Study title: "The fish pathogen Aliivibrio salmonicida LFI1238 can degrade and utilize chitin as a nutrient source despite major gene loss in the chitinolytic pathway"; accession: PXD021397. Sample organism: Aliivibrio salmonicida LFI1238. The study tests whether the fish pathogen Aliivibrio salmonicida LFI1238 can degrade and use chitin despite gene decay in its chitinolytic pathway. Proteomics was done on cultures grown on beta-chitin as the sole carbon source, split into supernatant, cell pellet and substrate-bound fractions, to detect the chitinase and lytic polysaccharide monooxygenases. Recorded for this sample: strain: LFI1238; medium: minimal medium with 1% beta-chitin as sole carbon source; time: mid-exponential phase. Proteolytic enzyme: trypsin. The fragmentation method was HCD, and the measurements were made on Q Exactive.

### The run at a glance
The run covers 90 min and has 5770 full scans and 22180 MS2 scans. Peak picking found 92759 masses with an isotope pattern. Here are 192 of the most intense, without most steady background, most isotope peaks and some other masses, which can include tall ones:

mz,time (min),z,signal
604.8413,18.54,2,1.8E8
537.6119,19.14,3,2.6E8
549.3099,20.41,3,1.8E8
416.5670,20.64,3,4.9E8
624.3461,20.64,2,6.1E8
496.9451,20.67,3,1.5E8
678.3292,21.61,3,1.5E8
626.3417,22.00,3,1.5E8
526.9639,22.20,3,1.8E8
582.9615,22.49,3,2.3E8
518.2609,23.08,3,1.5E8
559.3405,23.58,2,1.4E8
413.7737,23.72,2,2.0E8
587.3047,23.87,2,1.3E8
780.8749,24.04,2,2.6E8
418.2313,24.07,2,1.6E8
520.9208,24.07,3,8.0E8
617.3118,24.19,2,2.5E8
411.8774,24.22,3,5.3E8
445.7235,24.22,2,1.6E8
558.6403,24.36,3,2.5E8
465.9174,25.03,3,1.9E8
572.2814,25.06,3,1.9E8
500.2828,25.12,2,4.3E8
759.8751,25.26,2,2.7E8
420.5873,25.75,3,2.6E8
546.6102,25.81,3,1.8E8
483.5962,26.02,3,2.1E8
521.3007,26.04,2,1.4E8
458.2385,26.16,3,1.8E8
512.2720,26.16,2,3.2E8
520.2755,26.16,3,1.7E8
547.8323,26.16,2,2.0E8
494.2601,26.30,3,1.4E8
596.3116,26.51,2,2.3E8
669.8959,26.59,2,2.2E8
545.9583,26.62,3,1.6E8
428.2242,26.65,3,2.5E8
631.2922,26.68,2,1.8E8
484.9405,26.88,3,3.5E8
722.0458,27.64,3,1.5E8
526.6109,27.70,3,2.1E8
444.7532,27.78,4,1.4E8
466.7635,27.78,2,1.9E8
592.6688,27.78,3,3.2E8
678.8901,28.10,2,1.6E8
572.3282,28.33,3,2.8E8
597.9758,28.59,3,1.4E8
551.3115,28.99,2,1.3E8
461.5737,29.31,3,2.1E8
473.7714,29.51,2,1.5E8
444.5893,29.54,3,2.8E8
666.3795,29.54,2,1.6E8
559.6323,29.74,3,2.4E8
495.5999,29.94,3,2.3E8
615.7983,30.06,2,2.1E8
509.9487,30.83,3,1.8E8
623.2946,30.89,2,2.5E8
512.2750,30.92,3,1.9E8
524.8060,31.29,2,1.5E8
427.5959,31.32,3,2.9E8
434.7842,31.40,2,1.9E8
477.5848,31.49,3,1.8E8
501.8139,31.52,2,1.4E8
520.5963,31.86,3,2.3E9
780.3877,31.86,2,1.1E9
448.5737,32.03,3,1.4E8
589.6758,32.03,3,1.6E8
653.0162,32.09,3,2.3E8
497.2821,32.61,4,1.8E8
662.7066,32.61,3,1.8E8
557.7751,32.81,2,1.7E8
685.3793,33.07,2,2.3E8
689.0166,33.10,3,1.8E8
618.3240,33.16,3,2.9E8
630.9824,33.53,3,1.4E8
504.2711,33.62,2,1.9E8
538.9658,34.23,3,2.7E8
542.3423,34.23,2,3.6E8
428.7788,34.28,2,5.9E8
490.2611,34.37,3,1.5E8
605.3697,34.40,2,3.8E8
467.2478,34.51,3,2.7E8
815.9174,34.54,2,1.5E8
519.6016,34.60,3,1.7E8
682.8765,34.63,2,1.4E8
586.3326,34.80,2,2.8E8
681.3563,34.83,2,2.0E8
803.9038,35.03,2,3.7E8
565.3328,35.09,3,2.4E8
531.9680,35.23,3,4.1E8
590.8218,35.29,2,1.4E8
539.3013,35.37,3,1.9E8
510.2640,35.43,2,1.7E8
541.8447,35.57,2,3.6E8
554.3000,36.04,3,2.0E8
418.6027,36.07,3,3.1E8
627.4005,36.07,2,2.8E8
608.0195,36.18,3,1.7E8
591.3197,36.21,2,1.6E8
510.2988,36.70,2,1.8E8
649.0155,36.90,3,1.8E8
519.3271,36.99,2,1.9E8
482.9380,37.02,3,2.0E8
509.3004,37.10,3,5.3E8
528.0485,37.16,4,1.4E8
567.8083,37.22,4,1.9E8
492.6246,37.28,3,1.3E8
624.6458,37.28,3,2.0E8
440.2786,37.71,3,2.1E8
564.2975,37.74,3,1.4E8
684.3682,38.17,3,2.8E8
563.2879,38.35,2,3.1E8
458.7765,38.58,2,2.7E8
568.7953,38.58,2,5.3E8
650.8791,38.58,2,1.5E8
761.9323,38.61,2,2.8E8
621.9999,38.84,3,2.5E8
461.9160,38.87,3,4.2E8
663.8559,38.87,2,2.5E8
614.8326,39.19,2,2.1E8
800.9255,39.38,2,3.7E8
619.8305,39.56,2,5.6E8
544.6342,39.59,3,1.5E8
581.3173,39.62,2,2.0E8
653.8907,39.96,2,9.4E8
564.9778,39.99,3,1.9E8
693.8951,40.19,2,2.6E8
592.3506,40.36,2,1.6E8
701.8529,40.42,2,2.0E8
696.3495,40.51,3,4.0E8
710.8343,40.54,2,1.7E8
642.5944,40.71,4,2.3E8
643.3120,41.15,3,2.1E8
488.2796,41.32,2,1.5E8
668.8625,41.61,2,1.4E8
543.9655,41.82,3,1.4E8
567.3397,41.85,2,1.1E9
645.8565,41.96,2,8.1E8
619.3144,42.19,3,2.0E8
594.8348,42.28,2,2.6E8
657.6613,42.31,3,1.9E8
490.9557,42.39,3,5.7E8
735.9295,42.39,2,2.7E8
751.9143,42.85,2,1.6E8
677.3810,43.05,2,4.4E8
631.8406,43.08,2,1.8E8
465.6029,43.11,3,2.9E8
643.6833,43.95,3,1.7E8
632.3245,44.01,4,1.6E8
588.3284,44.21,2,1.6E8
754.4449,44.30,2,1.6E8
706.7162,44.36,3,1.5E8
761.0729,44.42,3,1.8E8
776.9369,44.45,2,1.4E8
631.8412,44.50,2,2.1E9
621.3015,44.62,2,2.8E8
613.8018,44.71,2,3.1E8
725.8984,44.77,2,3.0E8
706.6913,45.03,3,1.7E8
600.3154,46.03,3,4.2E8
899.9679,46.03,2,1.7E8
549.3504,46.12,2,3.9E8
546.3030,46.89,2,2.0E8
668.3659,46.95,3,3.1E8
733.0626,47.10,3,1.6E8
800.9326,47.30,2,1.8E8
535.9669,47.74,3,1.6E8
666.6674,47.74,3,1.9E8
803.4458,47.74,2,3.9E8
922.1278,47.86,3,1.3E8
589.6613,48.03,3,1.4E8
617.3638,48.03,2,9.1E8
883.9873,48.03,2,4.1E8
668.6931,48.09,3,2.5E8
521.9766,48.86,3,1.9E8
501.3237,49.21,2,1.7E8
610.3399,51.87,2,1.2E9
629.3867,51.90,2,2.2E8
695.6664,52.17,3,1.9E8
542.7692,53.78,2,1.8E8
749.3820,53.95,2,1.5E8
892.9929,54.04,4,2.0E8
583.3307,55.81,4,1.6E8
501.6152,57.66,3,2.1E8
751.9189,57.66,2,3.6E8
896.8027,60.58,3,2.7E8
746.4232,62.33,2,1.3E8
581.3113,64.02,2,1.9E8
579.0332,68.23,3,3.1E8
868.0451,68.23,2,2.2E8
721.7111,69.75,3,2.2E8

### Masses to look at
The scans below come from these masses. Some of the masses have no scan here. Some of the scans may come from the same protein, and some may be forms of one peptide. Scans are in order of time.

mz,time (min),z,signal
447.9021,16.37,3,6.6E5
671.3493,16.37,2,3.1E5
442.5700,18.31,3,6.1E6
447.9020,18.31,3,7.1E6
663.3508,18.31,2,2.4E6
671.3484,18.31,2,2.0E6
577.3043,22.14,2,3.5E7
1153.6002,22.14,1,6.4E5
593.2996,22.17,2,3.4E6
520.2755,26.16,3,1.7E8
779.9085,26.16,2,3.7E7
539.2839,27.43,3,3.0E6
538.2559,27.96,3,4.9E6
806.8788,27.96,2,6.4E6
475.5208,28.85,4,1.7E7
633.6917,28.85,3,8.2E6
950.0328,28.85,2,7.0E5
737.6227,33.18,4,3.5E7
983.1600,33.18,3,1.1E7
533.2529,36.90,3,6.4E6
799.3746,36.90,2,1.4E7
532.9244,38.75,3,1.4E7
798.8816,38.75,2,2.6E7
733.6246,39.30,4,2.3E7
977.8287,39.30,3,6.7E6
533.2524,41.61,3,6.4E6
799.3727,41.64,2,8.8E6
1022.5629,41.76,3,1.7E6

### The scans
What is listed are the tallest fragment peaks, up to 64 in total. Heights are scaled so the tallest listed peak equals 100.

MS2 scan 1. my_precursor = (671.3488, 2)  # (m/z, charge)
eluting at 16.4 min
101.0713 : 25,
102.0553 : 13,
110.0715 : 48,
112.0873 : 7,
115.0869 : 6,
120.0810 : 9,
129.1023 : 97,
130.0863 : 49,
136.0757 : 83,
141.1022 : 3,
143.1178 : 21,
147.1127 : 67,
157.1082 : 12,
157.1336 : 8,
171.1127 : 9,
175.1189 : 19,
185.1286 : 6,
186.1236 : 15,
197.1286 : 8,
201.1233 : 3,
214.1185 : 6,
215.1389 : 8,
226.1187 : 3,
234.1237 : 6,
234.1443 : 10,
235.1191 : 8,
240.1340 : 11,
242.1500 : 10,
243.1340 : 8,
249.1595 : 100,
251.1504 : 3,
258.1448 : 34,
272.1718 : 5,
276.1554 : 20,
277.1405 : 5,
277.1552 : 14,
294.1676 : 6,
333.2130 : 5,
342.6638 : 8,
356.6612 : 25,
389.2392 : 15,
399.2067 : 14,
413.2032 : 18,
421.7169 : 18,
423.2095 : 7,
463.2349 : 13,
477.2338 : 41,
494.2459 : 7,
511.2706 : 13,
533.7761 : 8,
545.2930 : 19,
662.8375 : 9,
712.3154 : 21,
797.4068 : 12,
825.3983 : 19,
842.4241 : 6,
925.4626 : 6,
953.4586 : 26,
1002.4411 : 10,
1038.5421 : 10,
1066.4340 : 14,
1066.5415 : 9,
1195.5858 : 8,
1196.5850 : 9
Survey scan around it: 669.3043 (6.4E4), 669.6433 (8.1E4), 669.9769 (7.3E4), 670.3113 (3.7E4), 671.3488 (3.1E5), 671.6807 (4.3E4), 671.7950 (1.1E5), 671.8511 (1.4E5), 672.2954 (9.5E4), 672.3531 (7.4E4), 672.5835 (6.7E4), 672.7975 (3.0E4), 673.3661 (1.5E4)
First choice: RHEAW(diox)IQLEK
Confidence: 0.90
From: 30S ribosomal protein S1 (rpsA, B6EIY0)
Annotated peaks: 147.1127: y1; 276.1554: y2; 389.2392: y3; 294.1676: b2; 423.2095: b3; 494.2459: b4; 712.3154: b5; 356.6612: b5^2+; 825.3983: b6; 413.2032: b6^2+; 953.4586: b7; 477.2338: b7^2+; 1066.5415: b8; 533.7761: b8^2+; 1195.5858: b9; 129.1023: y1-18; 130.0863: y1-17; 258.1448: y2-18; 277.1405: b2-17; 797.4068: a6; 925.4626: a7; 1038.5421: a8; 662.8375: parent-17^2+; 101.0713: imm(Q); 102.0553: imm(E); 110.0715: imm(H); 112.0873: imm(R-17); 1196.5850: b9 M+1

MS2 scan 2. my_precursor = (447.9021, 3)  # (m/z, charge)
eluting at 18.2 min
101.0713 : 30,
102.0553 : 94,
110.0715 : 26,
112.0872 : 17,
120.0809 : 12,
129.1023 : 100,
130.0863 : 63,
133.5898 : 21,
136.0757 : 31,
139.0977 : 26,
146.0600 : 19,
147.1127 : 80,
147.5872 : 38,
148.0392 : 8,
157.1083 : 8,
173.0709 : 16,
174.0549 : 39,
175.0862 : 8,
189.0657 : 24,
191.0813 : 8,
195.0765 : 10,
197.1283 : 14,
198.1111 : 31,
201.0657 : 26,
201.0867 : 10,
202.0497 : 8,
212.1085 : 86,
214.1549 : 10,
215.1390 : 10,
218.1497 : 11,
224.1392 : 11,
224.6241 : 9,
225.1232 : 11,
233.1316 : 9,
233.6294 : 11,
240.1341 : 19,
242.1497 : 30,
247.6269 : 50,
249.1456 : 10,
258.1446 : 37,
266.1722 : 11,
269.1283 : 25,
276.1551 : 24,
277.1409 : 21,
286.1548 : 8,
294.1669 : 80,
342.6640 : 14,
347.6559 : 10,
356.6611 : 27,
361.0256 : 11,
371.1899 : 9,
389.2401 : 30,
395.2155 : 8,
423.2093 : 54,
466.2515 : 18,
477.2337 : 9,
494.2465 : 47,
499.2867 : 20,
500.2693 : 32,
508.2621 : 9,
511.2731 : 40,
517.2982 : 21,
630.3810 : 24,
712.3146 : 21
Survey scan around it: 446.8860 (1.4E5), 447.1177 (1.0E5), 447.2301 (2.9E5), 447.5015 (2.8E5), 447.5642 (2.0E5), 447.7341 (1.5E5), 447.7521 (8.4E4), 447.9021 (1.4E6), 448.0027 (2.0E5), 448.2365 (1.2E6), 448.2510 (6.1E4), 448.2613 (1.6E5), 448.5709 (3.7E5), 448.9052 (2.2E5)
The same neutral mass as scan 1, at another charge, but 2 min later. Recurring here: scan 1's b3, b4, b5, b5^2+, b7^2+, y1, y2 and y3.
First choice: RHEAW(diox)IQLEK
Confidence: 0.90
From: 30S ribosomal protein S1 (rpsA, B6EIY0)
Annotated peaks: 147.1127: y1; 276.1551: y2; 389.2401: y3; 517.2982: y4; 630.3810: y5; 294.1669: b2; 147.5872: b2^2+; 423.2093: b3; 212.1085: b3^2+; 494.2465: b4; 247.6269: b4^2+; 712.3146: b5; 356.6611: b5^2+; 477.2337: b7^2+; 129.1023: y1-18; 130.0863: y1-17; 258.1446: y2-18; 499.2867: y4-18; 500.2693: y4-17; 277.1409: b2-17; 347.6559: b5-18^2+; 266.1722: a2; 395.2155: a3; 466.2515: a4; 201.0867: internal EA; 214.1549: internal IQ-28; 242.1497: internal IQ; 371.1899: internal QLE; 101.0713: imm(Q); 102.0553: imm(E); 110.0715: imm(H); 112.0872: imm(R-17)

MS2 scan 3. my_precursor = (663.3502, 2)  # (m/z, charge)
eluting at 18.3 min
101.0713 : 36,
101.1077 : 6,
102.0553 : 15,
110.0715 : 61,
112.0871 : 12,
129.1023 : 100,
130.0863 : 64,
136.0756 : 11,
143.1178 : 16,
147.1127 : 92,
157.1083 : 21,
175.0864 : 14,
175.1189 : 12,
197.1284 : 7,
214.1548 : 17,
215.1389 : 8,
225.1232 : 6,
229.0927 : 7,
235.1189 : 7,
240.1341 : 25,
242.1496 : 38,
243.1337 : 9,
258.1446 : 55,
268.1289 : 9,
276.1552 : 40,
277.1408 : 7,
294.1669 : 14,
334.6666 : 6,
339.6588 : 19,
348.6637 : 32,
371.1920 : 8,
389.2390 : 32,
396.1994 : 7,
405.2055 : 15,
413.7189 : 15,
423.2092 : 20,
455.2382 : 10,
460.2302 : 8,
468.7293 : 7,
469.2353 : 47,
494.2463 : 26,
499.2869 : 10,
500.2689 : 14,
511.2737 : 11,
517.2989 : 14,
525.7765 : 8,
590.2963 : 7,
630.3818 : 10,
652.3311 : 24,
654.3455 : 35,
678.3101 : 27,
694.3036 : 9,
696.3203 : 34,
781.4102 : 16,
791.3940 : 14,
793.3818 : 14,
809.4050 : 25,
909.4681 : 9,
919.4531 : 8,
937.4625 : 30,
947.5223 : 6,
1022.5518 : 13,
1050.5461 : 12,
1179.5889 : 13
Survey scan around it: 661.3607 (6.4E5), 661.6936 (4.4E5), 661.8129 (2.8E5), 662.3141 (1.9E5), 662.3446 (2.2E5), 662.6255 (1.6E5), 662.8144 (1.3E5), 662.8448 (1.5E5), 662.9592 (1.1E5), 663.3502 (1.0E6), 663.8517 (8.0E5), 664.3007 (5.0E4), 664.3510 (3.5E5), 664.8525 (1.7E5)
Compared with scan 1, the neutral mass is about 16.00 Da lighter. Recurring here: scan 1's b2, b3, b4, y1, y2 and y3. Moved by the same mass, divided by the ion's charge: scan 1's b5 to 696.3203, b5^2+ to 348.6637, b6 to 809.4050, b6^2+ to 405.2055, b7 to 937.4625.
First choice: RHEAW(ox)IQLEK
Confidence: 0.90
From: 30S ribosomal protein S1 (rpsA, B6EIY0)
Annotated peaks: 147.1127: y1; 276.1552: y2; 389.2390: y3; 517.2989: y4; 630.3818: y5; 294.1669: b2; 423.2092: b3; 494.2463: b4; 696.3203: b5; 348.6637: b5^2+; 809.4050: b6; 405.2055: b6^2+; 937.4625: b7; 469.2353: b7^2+; 1050.5461: b8; 525.7765: b8^2+; 1179.5889: b9; 590.2963: b9^2+; 129.1023: y1-18; 130.0863: y1-17; 258.1446: y2-18; 499.2869: y4-18; 500.2689: y4-17; 277.1408: b2-17; 678.3101: b5-18; 339.6588: b5-18^2+; 791.3940: b6-18; 396.1994: b6-18^2+; 919.4531: b7-18; 460.2302: b7-18^2+; 781.4102: a6; 909.4681: a7; 1022.5518: a8; 654.3455: parent-18^2+; 214.1548: internal IQ-28; 215.1389: internal LE-28; 225.1232: internal LE-18; 242.1496: internal IQ; 243.1337: internal LE; 371.1920: internal QLE; 101.0713: imm(Q); 101.1077: imm(K); 102.0553: imm(E); 110.0715: imm(H); 112.0871: imm(R-17)

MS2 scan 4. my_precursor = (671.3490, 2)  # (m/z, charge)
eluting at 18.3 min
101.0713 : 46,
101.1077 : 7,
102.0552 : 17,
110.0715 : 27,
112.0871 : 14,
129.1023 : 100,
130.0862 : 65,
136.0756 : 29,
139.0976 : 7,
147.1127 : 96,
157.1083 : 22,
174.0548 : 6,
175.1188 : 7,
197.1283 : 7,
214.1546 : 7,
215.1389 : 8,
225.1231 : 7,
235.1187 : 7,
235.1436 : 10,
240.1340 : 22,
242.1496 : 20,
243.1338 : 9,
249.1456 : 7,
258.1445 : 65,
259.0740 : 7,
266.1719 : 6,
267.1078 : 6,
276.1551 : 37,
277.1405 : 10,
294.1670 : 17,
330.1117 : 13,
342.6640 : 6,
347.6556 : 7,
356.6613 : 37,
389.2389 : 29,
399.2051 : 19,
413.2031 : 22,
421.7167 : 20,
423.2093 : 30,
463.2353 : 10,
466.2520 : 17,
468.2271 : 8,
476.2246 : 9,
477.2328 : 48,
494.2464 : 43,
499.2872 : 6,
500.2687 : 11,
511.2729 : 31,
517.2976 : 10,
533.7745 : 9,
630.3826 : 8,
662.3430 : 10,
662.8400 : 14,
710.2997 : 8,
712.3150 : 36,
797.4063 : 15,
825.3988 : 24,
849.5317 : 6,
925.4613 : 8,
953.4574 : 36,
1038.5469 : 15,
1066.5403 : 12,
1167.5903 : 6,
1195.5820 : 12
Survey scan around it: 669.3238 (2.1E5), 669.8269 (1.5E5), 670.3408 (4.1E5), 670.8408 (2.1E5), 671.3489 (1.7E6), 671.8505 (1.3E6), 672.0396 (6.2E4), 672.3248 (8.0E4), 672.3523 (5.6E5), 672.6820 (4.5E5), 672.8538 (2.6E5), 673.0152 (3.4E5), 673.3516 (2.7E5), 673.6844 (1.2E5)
The same precursor as scan 1, but 2 min later. Shared peaks include scan 1's b7, b7^2+, b8, b8^2+, b9, y1, y2 and y3.
First choice: RHEAW(diox)IQLEK
Confidence: 0.90
From: 30S ribosomal protein S1 (rpsA, B6EIY0)
Annotated peaks: 147.1127: y1; 276.1551: y2; 389.2389: y3; 517.2976: y4; 630.3826: y5; 294.1670: b2; 423.2093: b3; 494.2464: b4; 712.3150: b5; 356.6613: b5^2+; 825.3988: b6; 413.2031: b6^2+; 953.4574: b7; 477.2328: b7^2+; 1066.5403: b8; 533.7745: b8^2+; 1195.5820: b9; 129.1023: y1-18; 130.0862: y1-17; 258.1445: y2-18; 499.2872: y4-18; 500.2687: y4-17; 277.1405: b2-17; 347.6556: b5-18^2+; 468.2271: b7-18^2+; 266.1719: a2; 466.2520: a4; 797.4063: a6; 925.4613: a7; 1038.5469: a8; 1167.5903: a9; 662.3430: parent-18^2+; 662.8400: parent-17^2+; 214.1546: internal IQ-28; 215.1389: internal LE-28; 225.1231: internal LE-18; 242.1496: internal IQ; 243.1338: internal LE; 267.1078: internal HE; 101.0713: imm(Q); 101.1077: imm(K); 102.0552: imm(E); 110.0715: imm(H); 112.0871: imm(R-17)

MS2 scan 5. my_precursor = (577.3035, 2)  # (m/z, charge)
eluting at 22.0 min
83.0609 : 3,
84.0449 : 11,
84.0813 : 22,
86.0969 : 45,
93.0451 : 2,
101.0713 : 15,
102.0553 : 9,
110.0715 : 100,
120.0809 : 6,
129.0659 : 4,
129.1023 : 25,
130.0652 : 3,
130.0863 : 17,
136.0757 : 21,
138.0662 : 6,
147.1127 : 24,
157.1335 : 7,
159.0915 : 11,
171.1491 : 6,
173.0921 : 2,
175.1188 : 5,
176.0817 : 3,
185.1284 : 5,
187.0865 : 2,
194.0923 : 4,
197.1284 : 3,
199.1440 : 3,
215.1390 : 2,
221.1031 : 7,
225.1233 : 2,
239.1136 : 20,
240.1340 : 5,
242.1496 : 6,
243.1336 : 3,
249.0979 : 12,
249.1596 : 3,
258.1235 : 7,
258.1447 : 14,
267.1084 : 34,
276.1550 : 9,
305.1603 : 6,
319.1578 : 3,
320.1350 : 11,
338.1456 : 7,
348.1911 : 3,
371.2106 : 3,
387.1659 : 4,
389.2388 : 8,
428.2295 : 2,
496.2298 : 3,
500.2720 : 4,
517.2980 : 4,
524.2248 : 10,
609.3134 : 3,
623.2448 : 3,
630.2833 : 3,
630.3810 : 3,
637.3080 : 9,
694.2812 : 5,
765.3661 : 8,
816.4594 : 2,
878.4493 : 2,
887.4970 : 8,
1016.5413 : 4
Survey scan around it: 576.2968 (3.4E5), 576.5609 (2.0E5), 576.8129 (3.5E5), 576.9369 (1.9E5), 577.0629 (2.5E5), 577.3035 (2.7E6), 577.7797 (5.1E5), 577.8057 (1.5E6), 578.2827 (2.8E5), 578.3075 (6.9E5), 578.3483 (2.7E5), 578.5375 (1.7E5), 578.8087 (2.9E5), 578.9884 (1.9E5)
Against scan 3, this peptide measures about 172.09 Da lighter. Shared peaks include scan 3's y1, y2, y3, y4 and y5. Moved by the same mass, divided by the ion's charge: that scan's b5 to 524.2248 (b4 here), b6 to 637.3080 (b5 here), b6^2+ to 319.1578 (b5^2+ here), b7 to 765.3661 (b6 here), b8 to 878.4493 (b7 here).
First choice: HEAWIQLEK
Confidence: 0.99
From: 30S ribosomal protein S1 (rpsA, B6EIY0)
Annotated peaks: 147.1127: y1; 276.1550: y2; 389.2388: y3; 517.2980: y4; 630.3810: y5; 816.4594: y6; 887.4970: y7; 1016.5413: y8; 267.1084: b2; 338.1456: b3; 524.2248: b4; 637.3080: b5; 319.1578: b5^2+; 765.3661: b6; 878.4493: b7; 129.1023: y1-18; 130.0863: y1-17; 258.1447: y2-18; 500.2720: y4-17; 249.0979: b2-18; 320.1350: b3-18; 239.1136: a2; 496.2298: a4; 609.3134: a5; 215.1390: internal LE-28; 225.1233: internal LE-18; 242.1496: internal IQ; 243.1336: internal LE; 258.1235: internal AW; 387.1659: internal EAW; 428.2295: internal WIQ; 84.0449: imm(E-18); 84.0813: imm(K-17); 86.0969: imm(L/I); 101.0713: imm(Q); 102.0553: imm(E); 110.0715: imm(H); 159.0915: imm(W)

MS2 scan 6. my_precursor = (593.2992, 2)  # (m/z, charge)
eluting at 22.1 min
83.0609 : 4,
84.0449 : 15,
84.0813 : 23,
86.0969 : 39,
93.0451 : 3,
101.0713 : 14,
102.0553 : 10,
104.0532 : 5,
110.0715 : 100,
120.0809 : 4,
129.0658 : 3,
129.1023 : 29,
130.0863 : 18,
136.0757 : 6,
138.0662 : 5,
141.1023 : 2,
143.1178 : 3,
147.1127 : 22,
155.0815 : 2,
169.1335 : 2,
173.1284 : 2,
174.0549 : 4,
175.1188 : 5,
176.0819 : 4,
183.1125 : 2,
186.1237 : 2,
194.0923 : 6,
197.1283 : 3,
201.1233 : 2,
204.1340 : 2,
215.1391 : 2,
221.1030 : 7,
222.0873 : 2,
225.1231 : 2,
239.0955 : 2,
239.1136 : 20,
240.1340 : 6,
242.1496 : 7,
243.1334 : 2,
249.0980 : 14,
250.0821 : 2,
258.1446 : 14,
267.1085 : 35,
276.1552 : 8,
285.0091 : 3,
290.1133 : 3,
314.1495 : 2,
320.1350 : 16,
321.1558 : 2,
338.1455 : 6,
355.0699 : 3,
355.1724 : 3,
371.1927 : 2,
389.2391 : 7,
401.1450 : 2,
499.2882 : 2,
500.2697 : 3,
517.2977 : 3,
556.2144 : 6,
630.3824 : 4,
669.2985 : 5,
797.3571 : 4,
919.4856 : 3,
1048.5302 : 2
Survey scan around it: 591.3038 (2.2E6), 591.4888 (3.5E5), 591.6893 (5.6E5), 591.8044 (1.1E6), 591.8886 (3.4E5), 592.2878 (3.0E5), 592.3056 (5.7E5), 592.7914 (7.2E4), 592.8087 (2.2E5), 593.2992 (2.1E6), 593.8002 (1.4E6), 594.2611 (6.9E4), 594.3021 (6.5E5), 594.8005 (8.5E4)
Relative to scan 5, this peptide measures about 31.99 Da heavier. The peaks in common include scan 5's b2, b3, y1, y2, y3, y4 and y5. Moved by the same mass: that scan's b4 to 556.2144, b5 to 669.2985, b6 to 797.3571, y7 to 919.4856, y8 to 1048.5302.
First choice: HEAW(diox)IQLEK
Confidence: 0.90
From: 30S ribosomal protein S1 (rpsA, B6EIY0)
Annotated peaks: 147.1127: y1; 276.1552: y2; 389.2391: y3; 517.2977: y4; 630.3824: y5; 919.4856: y7; 1048.5302: y8; 267.1085: b2; 338.1455: b3; 556.2144: b4; 669.2985: b5; 797.3571: b6; 129.1023: y1-18; 130.0863: y1-17; 258.1446: y2-18; 499.2882: y4-18; 500.2697: y4-17; 249.0980: b2-18; 320.1350: b3-18; 239.1136: a2; 215.1391: internal LE-28; 225.1231: internal LE-18; 242.1496: internal IQ; 243.1334: internal LE; 290.1133: internal AW(diox); 371.1927: internal QLE; 84.0449: imm(E-18); 84.0813: imm(K-17); 86.0969: imm(L/I); 101.0713: imm(Q); 102.0553: imm(E); 110.0715: imm(H)

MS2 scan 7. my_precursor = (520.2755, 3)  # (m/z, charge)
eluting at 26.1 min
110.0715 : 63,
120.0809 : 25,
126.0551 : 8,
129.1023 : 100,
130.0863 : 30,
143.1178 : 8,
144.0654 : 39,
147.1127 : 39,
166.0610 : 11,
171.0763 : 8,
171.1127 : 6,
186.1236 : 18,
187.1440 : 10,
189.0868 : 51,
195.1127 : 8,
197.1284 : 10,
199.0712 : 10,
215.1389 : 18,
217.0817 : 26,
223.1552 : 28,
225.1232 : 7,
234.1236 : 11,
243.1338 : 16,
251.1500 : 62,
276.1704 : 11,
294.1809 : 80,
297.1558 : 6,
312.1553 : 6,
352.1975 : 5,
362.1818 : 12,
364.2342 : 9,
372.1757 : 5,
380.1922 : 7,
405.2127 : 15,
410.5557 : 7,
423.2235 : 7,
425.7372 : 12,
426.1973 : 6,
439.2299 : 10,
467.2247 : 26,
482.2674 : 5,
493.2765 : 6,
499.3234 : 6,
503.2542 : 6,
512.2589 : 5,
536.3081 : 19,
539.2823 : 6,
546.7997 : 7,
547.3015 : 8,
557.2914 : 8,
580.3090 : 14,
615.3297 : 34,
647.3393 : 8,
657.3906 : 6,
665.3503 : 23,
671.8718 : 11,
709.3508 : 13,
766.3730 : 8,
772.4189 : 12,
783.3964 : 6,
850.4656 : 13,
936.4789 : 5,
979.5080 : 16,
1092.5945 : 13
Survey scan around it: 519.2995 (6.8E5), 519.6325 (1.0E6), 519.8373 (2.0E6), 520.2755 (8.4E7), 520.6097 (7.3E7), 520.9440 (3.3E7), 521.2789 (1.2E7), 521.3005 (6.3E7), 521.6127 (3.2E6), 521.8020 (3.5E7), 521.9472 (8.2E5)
First choice: DTLHLEGKELEFK
Confidence: 0.99
From: 30S ribosomal protein S1 (rpsA, B6EIY0)
Annotated peaks: 147.1127: y1; 294.1809: y2; 423.2235: y3; 536.3081: y4; 665.3503: y5; 850.4656: y7; 425.7372: y7^2+; 979.5080: y8; 1092.5945: y9; 546.7997: y9^2+; 615.3297: y10^2+; 410.5557: y10^3+; 671.8718: y11^2+; 217.0817: b2; 467.2247: b4; 580.3090: b5; 709.3508: b6; 766.3730: b7; 512.2589: b9^2+; 129.1023: y1-18; 130.0863: y1-17; 276.1704: y2-18; 405.2127: y3-18; 647.3393: y5-18; 199.0712: b2-18; 312.1553: b3-18; 503.2542: b9-18^2+; 189.0868: a2; 439.2299: a4; 186.1236: internal GK; 187.1440: internal TL-28; 197.1284: internal TL-18; 215.1389: internal TL; 223.1552: internal LH-28; 225.1232: internal LE-18; 243.1338: internal LE; 251.1500: internal LH; 352.1975: internal TLH; 362.1818: internal HLE-18; 364.2342: internal LHL; 372.1757: internal ELE; 380.1922: internal HLE; 493.2765: internal LHLE; 110.0715: imm(H); 120.0809: imm(F); 547.3015: y9^2+ M+1

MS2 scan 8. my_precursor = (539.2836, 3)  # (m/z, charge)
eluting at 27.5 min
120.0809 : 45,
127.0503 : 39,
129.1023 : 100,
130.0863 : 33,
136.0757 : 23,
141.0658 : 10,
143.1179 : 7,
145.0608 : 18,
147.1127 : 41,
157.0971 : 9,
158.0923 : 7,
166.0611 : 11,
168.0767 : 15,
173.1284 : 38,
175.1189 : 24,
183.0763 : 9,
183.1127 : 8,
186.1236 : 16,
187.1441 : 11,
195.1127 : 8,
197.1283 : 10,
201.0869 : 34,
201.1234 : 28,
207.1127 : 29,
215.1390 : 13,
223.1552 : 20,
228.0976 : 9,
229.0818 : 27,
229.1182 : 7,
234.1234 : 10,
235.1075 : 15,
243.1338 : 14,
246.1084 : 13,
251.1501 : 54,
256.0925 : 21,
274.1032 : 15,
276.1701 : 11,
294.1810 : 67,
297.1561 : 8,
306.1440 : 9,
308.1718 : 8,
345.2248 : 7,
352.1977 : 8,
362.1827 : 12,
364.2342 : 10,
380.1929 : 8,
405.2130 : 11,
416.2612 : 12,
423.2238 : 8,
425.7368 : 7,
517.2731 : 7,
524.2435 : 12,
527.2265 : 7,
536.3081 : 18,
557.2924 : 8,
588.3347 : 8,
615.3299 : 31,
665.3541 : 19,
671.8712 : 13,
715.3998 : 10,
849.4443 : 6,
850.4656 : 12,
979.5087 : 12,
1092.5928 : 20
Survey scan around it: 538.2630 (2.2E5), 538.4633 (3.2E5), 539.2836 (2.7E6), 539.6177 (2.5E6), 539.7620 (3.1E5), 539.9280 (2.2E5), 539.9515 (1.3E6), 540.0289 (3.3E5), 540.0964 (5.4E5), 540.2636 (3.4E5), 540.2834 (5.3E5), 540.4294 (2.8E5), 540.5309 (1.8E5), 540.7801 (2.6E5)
Relative to scan 7, this peptide measures about 57.02 Da heavier. Shared peaks include scan 7's y4, y5, y7, y7^2+, y8, y9, y10^2+ and y11^2+. Shifted by that mass: that scan's b2 to 274.1032, b4 to 524.2435.
First choice: (cam)-DTLHLEGKELEFK
Confidence: 0.70
From: 30S ribosomal protein S1 (rpsA, B6EIY0), if the peptide is right
Annotated peaks: 147.1127: y1; 294.1810: y2; 423.2238: y3; 536.3081: y4; 665.3541: y5; 850.4656: y7; 425.7368: y7^2+; 979.5087: y8; 1092.5928: y9; 615.3299: y10^2+; 671.8712: y11^2+; 274.1032: b2; 524.2435: b4; 129.1023: y1-18; 130.0863: y1-17; 276.1701: y2-18; 405.2130: y3-18; 256.0925: b2-18; 145.0608: a1; 246.1084: a2; 352.1977: internal TLH; 362.1827: internal HLE-18; 364.2342: internal LHL; 380.1929: internal HLE; 120.0809: imm(F)

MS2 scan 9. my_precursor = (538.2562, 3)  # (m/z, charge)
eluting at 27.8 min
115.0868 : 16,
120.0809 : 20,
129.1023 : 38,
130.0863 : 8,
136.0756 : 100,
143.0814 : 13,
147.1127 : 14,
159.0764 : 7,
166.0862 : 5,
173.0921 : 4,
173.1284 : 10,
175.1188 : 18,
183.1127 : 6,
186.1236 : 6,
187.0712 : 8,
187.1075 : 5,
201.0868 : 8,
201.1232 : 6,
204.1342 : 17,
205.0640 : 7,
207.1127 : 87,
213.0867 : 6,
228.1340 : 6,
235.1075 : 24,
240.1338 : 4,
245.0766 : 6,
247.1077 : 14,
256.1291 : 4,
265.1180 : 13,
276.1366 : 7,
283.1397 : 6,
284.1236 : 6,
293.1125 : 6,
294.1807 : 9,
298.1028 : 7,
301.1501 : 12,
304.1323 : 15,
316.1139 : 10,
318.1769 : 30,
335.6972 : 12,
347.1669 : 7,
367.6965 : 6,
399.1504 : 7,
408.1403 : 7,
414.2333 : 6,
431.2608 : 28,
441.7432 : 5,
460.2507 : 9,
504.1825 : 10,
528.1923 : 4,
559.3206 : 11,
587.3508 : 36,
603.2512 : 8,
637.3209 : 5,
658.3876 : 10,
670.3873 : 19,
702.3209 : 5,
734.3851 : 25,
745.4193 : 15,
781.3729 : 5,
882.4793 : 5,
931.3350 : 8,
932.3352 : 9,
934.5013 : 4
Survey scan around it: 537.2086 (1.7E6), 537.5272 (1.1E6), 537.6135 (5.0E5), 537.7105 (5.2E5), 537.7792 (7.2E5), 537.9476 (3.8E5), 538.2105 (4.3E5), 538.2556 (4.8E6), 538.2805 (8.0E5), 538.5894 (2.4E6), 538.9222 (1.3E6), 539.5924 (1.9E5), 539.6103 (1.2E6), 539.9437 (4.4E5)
First choice: AYEDAETVM(ox)GVINGK
Confidence: 0.99
From: 30S ribosomal protein S1 (rpsA, B6EIY0)
Annotated peaks: 147.1127: y1; 204.1342: y2; 318.1769: y3; 431.2608: y4; 587.3508: y6; 294.1807: y6^2+; 734.3851: y7; 367.6965: y7^2+; 934.5013: y9; 235.1075: b2; 129.1023: y1-18; 130.0863: y1-17; 186.1236: y2-18; 187.1075: y2-17; 301.1501: y3-17; 414.2333: y4-17; 670.3873: y7-64; 335.6972: y7-64^2+; 207.1127: a2; 159.0764: internal DA-28; 173.0921: internal AE-28; 173.1284: internal TV-28; 183.1127: internal TV-18; 187.0712: internal DA; 201.0868: internal AE; 201.1232: internal TV; 205.0640: internal M(ox)G; 228.1340: internal IN; 245.0766: internal ED; 298.1028: internal EDA-18; 304.1323: internal VM(ox)G; 316.1139: internal EDA; 408.1403: internal YED; 136.0756: imm(Y)
Apparently also in the isolation window: EYLQGGKVDFQHSVVIGDR [z=4] - 175.1188: y1; 293.1125: b2; 347.1669: y3; 460.2507: y4; 559.3206: y5; 658.3876: y6; 745.4193: y7; 882.4793: y8

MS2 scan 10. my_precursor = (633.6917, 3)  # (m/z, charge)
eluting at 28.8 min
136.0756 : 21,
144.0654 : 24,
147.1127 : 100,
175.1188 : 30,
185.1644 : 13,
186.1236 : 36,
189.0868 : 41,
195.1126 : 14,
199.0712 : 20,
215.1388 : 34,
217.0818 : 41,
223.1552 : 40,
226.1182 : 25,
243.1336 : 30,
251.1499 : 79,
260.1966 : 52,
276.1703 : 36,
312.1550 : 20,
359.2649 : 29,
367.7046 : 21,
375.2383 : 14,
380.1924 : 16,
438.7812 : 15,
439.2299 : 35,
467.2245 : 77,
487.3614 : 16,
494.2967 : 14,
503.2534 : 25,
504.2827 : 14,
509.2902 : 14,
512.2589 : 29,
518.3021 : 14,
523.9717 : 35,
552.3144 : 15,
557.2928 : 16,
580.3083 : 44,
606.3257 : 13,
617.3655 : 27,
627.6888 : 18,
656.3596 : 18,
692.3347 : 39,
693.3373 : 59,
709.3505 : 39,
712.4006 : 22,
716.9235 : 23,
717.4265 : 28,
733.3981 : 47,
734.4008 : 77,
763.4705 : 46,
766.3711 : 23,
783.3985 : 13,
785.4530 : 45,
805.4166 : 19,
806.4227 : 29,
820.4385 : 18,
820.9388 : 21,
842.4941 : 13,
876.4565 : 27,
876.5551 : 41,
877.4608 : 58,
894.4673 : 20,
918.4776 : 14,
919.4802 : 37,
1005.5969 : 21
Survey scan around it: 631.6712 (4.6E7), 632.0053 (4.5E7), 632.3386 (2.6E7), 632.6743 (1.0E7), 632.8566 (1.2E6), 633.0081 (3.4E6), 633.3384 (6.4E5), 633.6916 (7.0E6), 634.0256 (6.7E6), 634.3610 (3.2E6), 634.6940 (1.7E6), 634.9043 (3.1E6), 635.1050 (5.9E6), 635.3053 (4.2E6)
Compared with scan 7, the neutral mass is about 340.25 Da heavier. Recurring here: that scan's b2, b4, b5, b6, b7, b9^2+ and y1. Moved by the same mass, divided by the ion's charge: scan 7's y3 to 763.4705 (y6 here), y4 to 876.5551 (y7 here), y5 to 1005.5969 (y8 here), y9^2+ to 716.9235 (y12^2+ here), y10^2+ to 785.4530 (y13^2+ here).
First choice: DTLHLEGKELEFKVIK
Confidence: 0.99
From: 30S ribosomal protein S1 (rpsA, B6EIY0)
Annotated peaks: 147.1127: y1; 260.1966: y2; 359.2649: y3; 487.3614: y4; 763.4705: y6; 876.5551: y7; 438.7812: y7^2+; 1005.5969: y8; 716.9235: y12^2+; 785.4530: y13^2+; 523.9717: y13^3+; 217.0818: b2; 467.2245: b4; 580.3083: b5; 709.3505: b6; 766.3711: b7; 894.4673: b8; 512.2589: b9^2+; 820.4385: b14^2+; 494.2967: y8-18^2+; 199.0712: b2-18; 312.1550: b3-18; 876.4565: b8-18; 503.2534: b9-18^2+; 189.0868: a2; 439.2299: a4; 552.3144: a5; 627.6888: parent-18^3+; 186.1236: internal GK; 215.1388: internal TL; 223.1552: internal LH-28; 243.1336: internal LE; 251.1499: internal LH; 276.1703: internal FK; 375.2383: internal FKV; 380.1924: internal HLE; 504.2827: internal EFKV; 717.4265: y12^2+ M+1; 820.9388: b14^2+ M+1

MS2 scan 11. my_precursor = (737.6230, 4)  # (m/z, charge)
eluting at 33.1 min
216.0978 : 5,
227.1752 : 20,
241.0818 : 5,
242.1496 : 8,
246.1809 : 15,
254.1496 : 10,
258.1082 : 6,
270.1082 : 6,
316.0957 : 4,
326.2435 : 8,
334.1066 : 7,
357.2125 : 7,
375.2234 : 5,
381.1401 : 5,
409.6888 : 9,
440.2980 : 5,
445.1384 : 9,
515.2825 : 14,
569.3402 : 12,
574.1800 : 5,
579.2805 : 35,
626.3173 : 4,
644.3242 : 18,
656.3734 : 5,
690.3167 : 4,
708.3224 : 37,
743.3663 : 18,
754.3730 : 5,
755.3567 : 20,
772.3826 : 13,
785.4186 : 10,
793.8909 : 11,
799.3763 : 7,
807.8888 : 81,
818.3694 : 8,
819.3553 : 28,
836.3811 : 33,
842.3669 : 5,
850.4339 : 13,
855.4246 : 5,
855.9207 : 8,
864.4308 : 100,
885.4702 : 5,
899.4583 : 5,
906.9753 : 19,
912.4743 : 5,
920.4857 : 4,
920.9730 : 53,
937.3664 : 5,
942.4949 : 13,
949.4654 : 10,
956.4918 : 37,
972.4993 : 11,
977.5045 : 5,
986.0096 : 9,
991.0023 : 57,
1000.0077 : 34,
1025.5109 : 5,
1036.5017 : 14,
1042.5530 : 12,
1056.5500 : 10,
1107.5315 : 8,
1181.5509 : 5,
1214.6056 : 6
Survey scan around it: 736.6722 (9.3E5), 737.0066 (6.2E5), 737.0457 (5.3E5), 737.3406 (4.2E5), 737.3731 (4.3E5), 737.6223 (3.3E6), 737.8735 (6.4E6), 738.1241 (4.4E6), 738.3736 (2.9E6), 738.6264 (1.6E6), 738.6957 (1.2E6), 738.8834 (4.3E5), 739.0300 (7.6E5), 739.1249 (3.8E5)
First choice: RAVIESENSVERDELLASLQEGM(ox)EVK
Confidence: 0.99
From: 30S ribosomal protein S1 (rpsA, B6EIY0)
Annotated peaks: 246.1809: y2; 375.2234: y3; 579.2805: y5; 708.3224: y6; 836.3811: y7; 949.4654: y8; 1036.5017: y9; 1107.5315: y10; 440.2980: b4; 569.3402: b5; 656.3734: b6; 785.4186: b7; 899.4583: b8; 1214.6056: b11; 743.3663: b13^2+; 807.8888: b14^2+; 864.4308: b15^2+; 920.9730: b16^2+; 956.4918: b17^2+; 1000.0077: b18^2+; 1056.5500: b19^2+; 357.2125: y3-18; 515.2825: y5-64; 644.3242: y6-64; 690.3167: y6-18; 772.3826: y7-64; 818.3694: y7-18; 819.3553: y7-17; 409.6888: y7-18^2+; 885.4702: y8-64; 972.4993: y17-18^2+; 1181.5509: y21-17^2+; 799.3763: b14-17^2+; 855.4246: b15-18^2+; 855.9207: b15-17^2+; 991.0023: b18-18^2+; 227.1752: internal LL; 242.1496: internal LQ; 258.1082: internal QE; 316.0957: internal EGM(ox)-18; 334.1066: internal EGM(ox)

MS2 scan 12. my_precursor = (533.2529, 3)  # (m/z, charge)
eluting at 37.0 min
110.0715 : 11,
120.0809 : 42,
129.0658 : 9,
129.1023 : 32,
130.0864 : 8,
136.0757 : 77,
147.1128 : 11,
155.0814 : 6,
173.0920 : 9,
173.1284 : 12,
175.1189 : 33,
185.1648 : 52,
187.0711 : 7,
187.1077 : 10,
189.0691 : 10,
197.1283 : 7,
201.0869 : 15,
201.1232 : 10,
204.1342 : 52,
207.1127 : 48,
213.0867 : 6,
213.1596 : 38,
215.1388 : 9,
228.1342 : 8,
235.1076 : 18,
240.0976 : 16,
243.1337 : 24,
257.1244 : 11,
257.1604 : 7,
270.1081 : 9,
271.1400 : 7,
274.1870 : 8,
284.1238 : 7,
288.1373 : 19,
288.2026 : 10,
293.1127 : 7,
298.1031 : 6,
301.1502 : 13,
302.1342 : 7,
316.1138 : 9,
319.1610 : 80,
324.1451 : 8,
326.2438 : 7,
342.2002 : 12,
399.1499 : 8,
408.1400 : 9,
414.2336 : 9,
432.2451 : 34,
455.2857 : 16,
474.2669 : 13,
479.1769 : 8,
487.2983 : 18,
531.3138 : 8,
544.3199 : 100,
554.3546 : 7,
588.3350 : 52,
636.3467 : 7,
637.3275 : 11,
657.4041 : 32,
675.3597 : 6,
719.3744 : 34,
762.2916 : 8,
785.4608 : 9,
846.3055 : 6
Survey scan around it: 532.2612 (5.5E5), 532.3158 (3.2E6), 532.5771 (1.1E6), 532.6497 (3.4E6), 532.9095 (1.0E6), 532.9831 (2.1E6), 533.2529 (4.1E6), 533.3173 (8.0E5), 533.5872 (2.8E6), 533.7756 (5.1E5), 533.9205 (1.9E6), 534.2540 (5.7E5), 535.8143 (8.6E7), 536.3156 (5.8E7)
Relative to scan 9, the neutral mass is about 15.01 Da lighter. The peaks in common include scan 9's b2, y1 and y2. Moved by the same mass: that scan's y7 to 719.3744.
First choice: AYEDAETVMGVIN(deam)GK
Confidence: 0.99
From: 30S ribosomal protein S1 (rpsA, B6EIY0)
Annotated peaks: 147.1128: y1; 204.1342: y2; 319.1610: y3; 432.2451: y4; 531.3138: y5; 588.3350: y6; 719.3744: y7; 235.1076: b2; 479.1769: b4; 129.1023: y1-18; 130.0864: y1-17; 187.1077: y2-17; 301.1502: y3-18; 302.1342: y3-17; 414.2336: y4-18; 762.2916: b7-18; 207.1127: a2; 288.1373: internal VMG; 298.1031: internal EDA-18; 316.1138: internal EDA; 408.1400: internal YED; 136.0757: imm(Y)

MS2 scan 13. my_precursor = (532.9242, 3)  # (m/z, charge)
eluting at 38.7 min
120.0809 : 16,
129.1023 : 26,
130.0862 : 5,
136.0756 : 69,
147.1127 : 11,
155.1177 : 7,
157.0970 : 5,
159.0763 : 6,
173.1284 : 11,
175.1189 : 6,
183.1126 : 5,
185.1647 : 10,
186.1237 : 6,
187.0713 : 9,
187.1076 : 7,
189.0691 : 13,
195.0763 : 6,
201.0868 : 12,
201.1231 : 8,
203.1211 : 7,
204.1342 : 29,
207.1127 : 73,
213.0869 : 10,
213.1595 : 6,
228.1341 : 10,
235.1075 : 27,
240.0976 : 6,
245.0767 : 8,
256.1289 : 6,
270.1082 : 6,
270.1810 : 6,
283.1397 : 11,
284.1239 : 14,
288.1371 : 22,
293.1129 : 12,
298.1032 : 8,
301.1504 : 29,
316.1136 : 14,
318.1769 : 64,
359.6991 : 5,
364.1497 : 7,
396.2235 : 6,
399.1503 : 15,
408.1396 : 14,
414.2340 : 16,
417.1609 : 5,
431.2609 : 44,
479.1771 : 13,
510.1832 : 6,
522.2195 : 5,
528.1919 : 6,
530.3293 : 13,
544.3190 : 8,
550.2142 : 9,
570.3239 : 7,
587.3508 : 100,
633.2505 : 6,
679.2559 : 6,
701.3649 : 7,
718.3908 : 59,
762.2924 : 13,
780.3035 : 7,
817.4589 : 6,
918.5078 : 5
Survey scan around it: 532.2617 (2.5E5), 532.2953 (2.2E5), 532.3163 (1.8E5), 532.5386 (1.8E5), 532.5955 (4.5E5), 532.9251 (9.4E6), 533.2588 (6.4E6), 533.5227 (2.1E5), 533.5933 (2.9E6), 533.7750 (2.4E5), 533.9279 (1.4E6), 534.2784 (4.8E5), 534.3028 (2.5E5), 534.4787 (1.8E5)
Against scan 12, the neutral mass is about 0.99 Da lighter. Shared peaks include scan 12's b2, b4, y1 and y2. Shifted by that mass: scan 12's y3 to 318.1769, y4 to 431.2609, y5 to 530.3293, y6 to 587.3508, y7 to 718.3908.
First choice: AYEDAETVMGVINGK
Confidence: 0.99
From: 30S ribosomal protein S1 (rpsA, B6EIY0)
Annotated peaks: 147.1127: y1; 204.1342: y2; 318.1769: y3; 431.2609: y4; 530.3293: y5; 587.3508: y6; 718.3908: y7; 359.6991: y7^2+; 817.4589: y8; 918.5078: y9; 235.1075: b2; 364.1497: b3; 479.1771: b4; 550.2142: b5; 679.2559: b6; 780.3035: b7; 129.1023: y1-18; 130.0862: y1-17; 186.1237: y2-18; 187.1076: y2-17; 301.1504: y3-17; 414.2340: y4-17; 570.3239: y6-17; 701.3649: y7-17; 762.2924: b7-18; 207.1127: a2; 522.2195: a5; 157.0970: internal GV; 159.0763: internal DA-28; 173.1284: internal TV-28; 183.1126: internal TV-18; 185.1647: internal VI-28; 187.0713: internal DA; 189.0691: internal MG; 201.0868: internal AE; 201.1231: internal TV; 213.1595: internal VI; 228.1341: internal IN; 245.0767: internal ED; 270.1810: internal GVI; 288.1371: internal VMG; 293.1129: internal YE; 298.1032: internal EDA-18; 316.1136: internal EDA; 408.1396: internal YED; 417.1609: internal DAET; 136.0756: imm(Y)

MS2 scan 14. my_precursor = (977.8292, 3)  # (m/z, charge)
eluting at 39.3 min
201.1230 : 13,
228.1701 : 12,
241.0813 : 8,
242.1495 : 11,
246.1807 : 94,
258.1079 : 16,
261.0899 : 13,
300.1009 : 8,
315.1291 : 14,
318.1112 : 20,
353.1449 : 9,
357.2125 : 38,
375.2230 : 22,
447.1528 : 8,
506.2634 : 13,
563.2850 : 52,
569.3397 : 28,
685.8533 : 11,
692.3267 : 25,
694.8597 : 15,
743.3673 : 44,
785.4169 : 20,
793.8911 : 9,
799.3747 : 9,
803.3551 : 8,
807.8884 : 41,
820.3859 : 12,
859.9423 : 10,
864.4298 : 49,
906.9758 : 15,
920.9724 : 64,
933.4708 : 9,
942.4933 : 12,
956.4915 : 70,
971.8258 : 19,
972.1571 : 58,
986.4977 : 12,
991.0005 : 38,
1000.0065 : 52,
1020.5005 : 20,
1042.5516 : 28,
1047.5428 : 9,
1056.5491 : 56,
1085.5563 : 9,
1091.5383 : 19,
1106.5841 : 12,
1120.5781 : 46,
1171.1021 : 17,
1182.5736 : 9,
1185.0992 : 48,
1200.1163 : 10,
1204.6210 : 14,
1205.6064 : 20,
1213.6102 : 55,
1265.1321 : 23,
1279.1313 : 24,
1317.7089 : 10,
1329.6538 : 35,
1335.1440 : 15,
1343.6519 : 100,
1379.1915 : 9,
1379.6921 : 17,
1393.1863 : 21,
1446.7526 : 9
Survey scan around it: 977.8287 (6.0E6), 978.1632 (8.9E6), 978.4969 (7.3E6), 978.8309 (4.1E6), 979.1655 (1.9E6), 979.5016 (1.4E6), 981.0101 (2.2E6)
Against scan 11, this peptide measures about 16.00 Da lighter. The peaks in common include that scan's b14^2+, b15^2+, b16^2+, b17^2+, b18^2+, b19^2+, y2 and y3. Moved by the same mass: that scan's y5 to 563.2850, y6 to 692.3267, y7 to 820.3859, y8 to 933.4708, y9 to 1020.5005.
First choice: RAVIESENSVERDELLASLQEGMEVK
Confidence: 0.99
From: 30S ribosomal protein S1 (rpsA, B6EIY0)
Annotated peaks: 246.1807: y2; 375.2230: y3; 506.2634: y4; 563.2850: y5; 692.3267: y6; 820.3859: y7; 933.4708: y8; 1020.5005: y9; 1091.5383: y10; 1204.6210: y11; 1317.7089: y12; 1446.7526: y13; 569.3397: b5; 785.4169: b7; 986.4977: b9; 1085.5563: b10; 685.8533: b12^2+; 743.3673: b13^2+; 807.8884: b14^2+; 864.4298: b15^2+; 920.9724: b16^2+; 956.4915: b17^2+; 1000.0065: b18^2+; 1056.5491: b19^2+; 1120.5781: b20^2+; 1185.0992: b21^2+; 1213.6102: b22^2+; 1279.1313: b23^2+; 1343.6519: b24^2+; 1393.1863: b25^2+; 228.1701: y2-18; 357.2125: y3-18; 803.3551: y7-17; 1379.1915: y25-18^2+; 799.3747: b14-17^2+; 991.0005: b18-18^2+; 1047.5428: b19-18^2+; 1335.1440: b24-17^2+; 971.8258: parent-18^3+; 972.1571: parent-17^3+; 201.1230: internal SL; 242.1495: internal LQ; 258.1079: internal QE; 261.0899: internal ME; 300.1009: internal EGM-18; 315.1291: internal QEG; 318.1112: internal EGM; 447.1528: internal EGME; 1379.6921: y25-18^2+ M+1

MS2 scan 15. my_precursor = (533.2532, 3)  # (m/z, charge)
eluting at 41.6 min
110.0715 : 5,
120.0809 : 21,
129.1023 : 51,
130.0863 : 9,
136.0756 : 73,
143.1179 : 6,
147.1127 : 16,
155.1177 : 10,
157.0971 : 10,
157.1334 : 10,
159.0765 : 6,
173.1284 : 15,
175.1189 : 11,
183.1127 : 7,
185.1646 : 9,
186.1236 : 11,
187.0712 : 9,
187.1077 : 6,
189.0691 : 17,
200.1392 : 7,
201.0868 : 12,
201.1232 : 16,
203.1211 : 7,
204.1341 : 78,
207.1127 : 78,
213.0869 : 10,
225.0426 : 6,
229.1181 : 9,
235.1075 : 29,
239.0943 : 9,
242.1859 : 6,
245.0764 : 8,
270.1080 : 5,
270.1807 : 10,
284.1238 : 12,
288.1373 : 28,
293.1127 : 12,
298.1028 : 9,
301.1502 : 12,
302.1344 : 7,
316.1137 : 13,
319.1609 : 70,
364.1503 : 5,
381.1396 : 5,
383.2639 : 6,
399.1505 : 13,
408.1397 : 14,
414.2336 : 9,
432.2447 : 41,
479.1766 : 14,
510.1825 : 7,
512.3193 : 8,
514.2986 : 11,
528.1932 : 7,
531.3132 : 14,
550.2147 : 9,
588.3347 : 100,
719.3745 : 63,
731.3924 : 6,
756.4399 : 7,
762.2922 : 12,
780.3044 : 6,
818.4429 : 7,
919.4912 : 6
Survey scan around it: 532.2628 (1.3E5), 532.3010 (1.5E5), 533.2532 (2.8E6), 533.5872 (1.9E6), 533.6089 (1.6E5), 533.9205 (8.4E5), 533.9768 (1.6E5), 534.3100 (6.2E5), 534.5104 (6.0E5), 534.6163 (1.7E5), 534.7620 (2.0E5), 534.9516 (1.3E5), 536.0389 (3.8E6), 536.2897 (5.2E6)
Same precursor as scan 12, but 5 min later. Recurring here: scan 12's b4, y1, y2, y3, y4, y5, y6 and y7.
First choice: AYEDAETVMGVIN(deam)GK
Confidence: 0.99
From: 30S ribosomal protein S1 (rpsA, B6EIY0)
Annotated peaks: 147.1127: y1; 204.1341: y2; 319.1609: y3; 432.2447: y4; 531.3132: y5; 588.3347: y6; 719.3745: y7; 818.4429: y8; 919.4912: y9; 235.1075: b2; 364.1503: b3; 479.1766: b4; 550.2147: b5; 780.3044: b7; 129.1023: y1-18; 130.0863: y1-17; 186.1236: y2-18; 187.1077: y2-17; 301.1502: y3-18; 302.1344: y3-17; 414.2336: y4-18; 762.2922: b7-18; 207.1127: a2; 157.0971: internal GV; 159.0765: internal DA-28; 173.1284: internal TV-28; 183.1127: internal TV-18; 187.0712: internal DA; 189.0691: internal MG; 201.0868: internal AE; 201.1232: internal TV; 229.1181: internal IN(deam); 245.0764: internal ED; 270.1807: internal GVI; 288.1373: internal VMG; 293.1127: internal YE; 298.1028: internal EDA-18; 316.1137: internal EDA; 408.1397: internal YED; 136.0756: imm(Y)

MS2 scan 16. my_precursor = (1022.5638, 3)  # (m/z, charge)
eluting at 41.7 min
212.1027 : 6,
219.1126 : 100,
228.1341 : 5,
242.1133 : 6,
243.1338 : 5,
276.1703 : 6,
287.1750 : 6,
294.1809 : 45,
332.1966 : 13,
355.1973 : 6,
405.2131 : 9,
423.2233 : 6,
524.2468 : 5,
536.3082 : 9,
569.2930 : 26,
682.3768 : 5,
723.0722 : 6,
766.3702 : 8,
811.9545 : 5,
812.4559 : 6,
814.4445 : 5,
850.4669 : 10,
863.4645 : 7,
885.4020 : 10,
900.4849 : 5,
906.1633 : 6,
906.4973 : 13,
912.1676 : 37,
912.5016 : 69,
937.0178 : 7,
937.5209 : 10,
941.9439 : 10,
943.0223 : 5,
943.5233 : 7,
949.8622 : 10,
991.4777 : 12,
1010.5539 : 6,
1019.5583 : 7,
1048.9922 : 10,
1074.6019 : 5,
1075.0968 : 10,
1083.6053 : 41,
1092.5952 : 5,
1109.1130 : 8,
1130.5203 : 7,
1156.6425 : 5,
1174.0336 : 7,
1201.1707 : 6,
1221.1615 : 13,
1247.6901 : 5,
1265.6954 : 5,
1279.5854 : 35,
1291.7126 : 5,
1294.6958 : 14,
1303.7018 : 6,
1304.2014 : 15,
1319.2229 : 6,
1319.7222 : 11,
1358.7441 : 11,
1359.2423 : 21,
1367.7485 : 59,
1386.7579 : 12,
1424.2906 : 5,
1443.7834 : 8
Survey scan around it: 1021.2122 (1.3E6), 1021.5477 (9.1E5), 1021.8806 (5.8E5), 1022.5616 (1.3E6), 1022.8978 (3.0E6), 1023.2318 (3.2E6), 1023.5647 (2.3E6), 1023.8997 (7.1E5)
Relative to scan 7, the neutral mass is about 1506.86 Da heavier. Shared peaks include that scan's y2, y3, y4, y7 and y9. Moved by the same mass, divided by the ion's charge: scan 7's b9^2+ to 1265.6954 (b23^2+ here).
First choice: AFLPGSLVDVRPVRDTLHLEGKELEFK
Confidence: 0.90
From: 30S ribosomal protein S1 (rpsA, B6EIY0)
Annotated peaks: 294.1809: y2; 423.2233: y3; 536.3082: y4; 850.4669: y7; 1092.5952: y9; 1443.7834: y12; 1083.6053: y18^2+; 1319.2229: y23^2+; 1367.7485: y24^2+; 912.1676: y24^3+; 1424.2906: y25^2+; 949.8622: y25^3+; 219.1126: b2; 332.1966: b3; 900.4849: b9; 811.9545: b15^2+; 1201.1707: b22^2+; 1265.6954: b23^2+; 1386.7579: b25^2+; 276.1703: y2-18; 405.2131: y3-18; 1075.0968: y18-17^2+; 1358.7441: y24-18^2+; 1359.2423: y24-17^2+; 242.1133: internal PGS; 243.1338: internal LE; 355.1973: internal LPGS; 569.2930: internal PGSLVD; 812.4559: b15^2+ M+1; 912.5016: y24^3+ M+1; 1319.7222: y23^2+ M+1

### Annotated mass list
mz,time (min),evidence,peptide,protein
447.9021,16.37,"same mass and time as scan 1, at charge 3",RHEAW(diox)IQLEK,rpsA
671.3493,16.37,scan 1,RHEAW(diox)IQLEK,rpsA
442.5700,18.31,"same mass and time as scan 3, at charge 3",RHEAW(ox)IQLEK,rpsA
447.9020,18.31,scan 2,RHEAW(diox)IQLEK,rpsA
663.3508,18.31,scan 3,RHEAW(ox)IQLEK,rpsA
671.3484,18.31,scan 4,RHEAW(diox)IQLEK,rpsA
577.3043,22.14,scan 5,HEAWIQLEK,rpsA
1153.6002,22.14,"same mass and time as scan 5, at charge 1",HEAWIQLEK,rpsA
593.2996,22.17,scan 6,HEAW(diox)IQLEK,rpsA
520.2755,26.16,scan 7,DTLHLEGKELEFK,rpsA
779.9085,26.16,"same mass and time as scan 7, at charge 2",DTLHLEGKELEFK,rpsA
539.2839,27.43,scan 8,(cam)-DTLHLEGKELEFK (uncertain),"rpsA, if the peptide is right"
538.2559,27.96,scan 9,AYEDAETVM(ox)GVINGK,rpsA
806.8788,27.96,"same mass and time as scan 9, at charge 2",AYEDAETVM(ox)GVINGK,rpsA
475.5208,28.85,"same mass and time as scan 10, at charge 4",DTLHLEGKELEFKVIK,rpsA
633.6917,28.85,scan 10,DTLHLEGKELEFKVIK,rpsA
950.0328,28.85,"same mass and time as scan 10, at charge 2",DTLHLEGKELEFKVIK,rpsA
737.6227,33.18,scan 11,RAVIESENSVERDELLASLQEGM(ox)EVK,rpsA
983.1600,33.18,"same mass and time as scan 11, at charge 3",RAVIESENSVERDELLASLQEGM(ox)EVK,rpsA
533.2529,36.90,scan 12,AYEDAETVMGVIN(deam)GK,rpsA
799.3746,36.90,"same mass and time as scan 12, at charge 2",AYEDAETVMGVIN(deam)GK,rpsA
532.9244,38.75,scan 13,AYEDAETVMGVINGK,rpsA
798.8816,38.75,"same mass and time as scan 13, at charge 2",AYEDAETVMGVINGK,rpsA
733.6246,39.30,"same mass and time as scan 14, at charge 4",RAVIESENSVERDELLASLQEGMEVK,rpsA
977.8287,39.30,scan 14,RAVIESENSVERDELLASLQEGMEVK,rpsA
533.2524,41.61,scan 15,AYEDAETVMGVIN(deam)GK,rpsA
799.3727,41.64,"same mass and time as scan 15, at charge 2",AYEDAETVMGVIN(deam)GK,rpsA
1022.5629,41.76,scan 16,AFLPGSLVDVRPVRDTLHLEGKELEFK,rpsA

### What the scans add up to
- Scans 1, 2, 3, 4, 5, 6, 7, 9, 10, 11, 12, 13, 14, 15 and 16: 7 peptides of 30S ribosomal protein S1 (rpsA, B6EIY0). These scans cover residues 91-115, 129-158 and 171-196 of its 557 residues. Scan 8 may belong here too.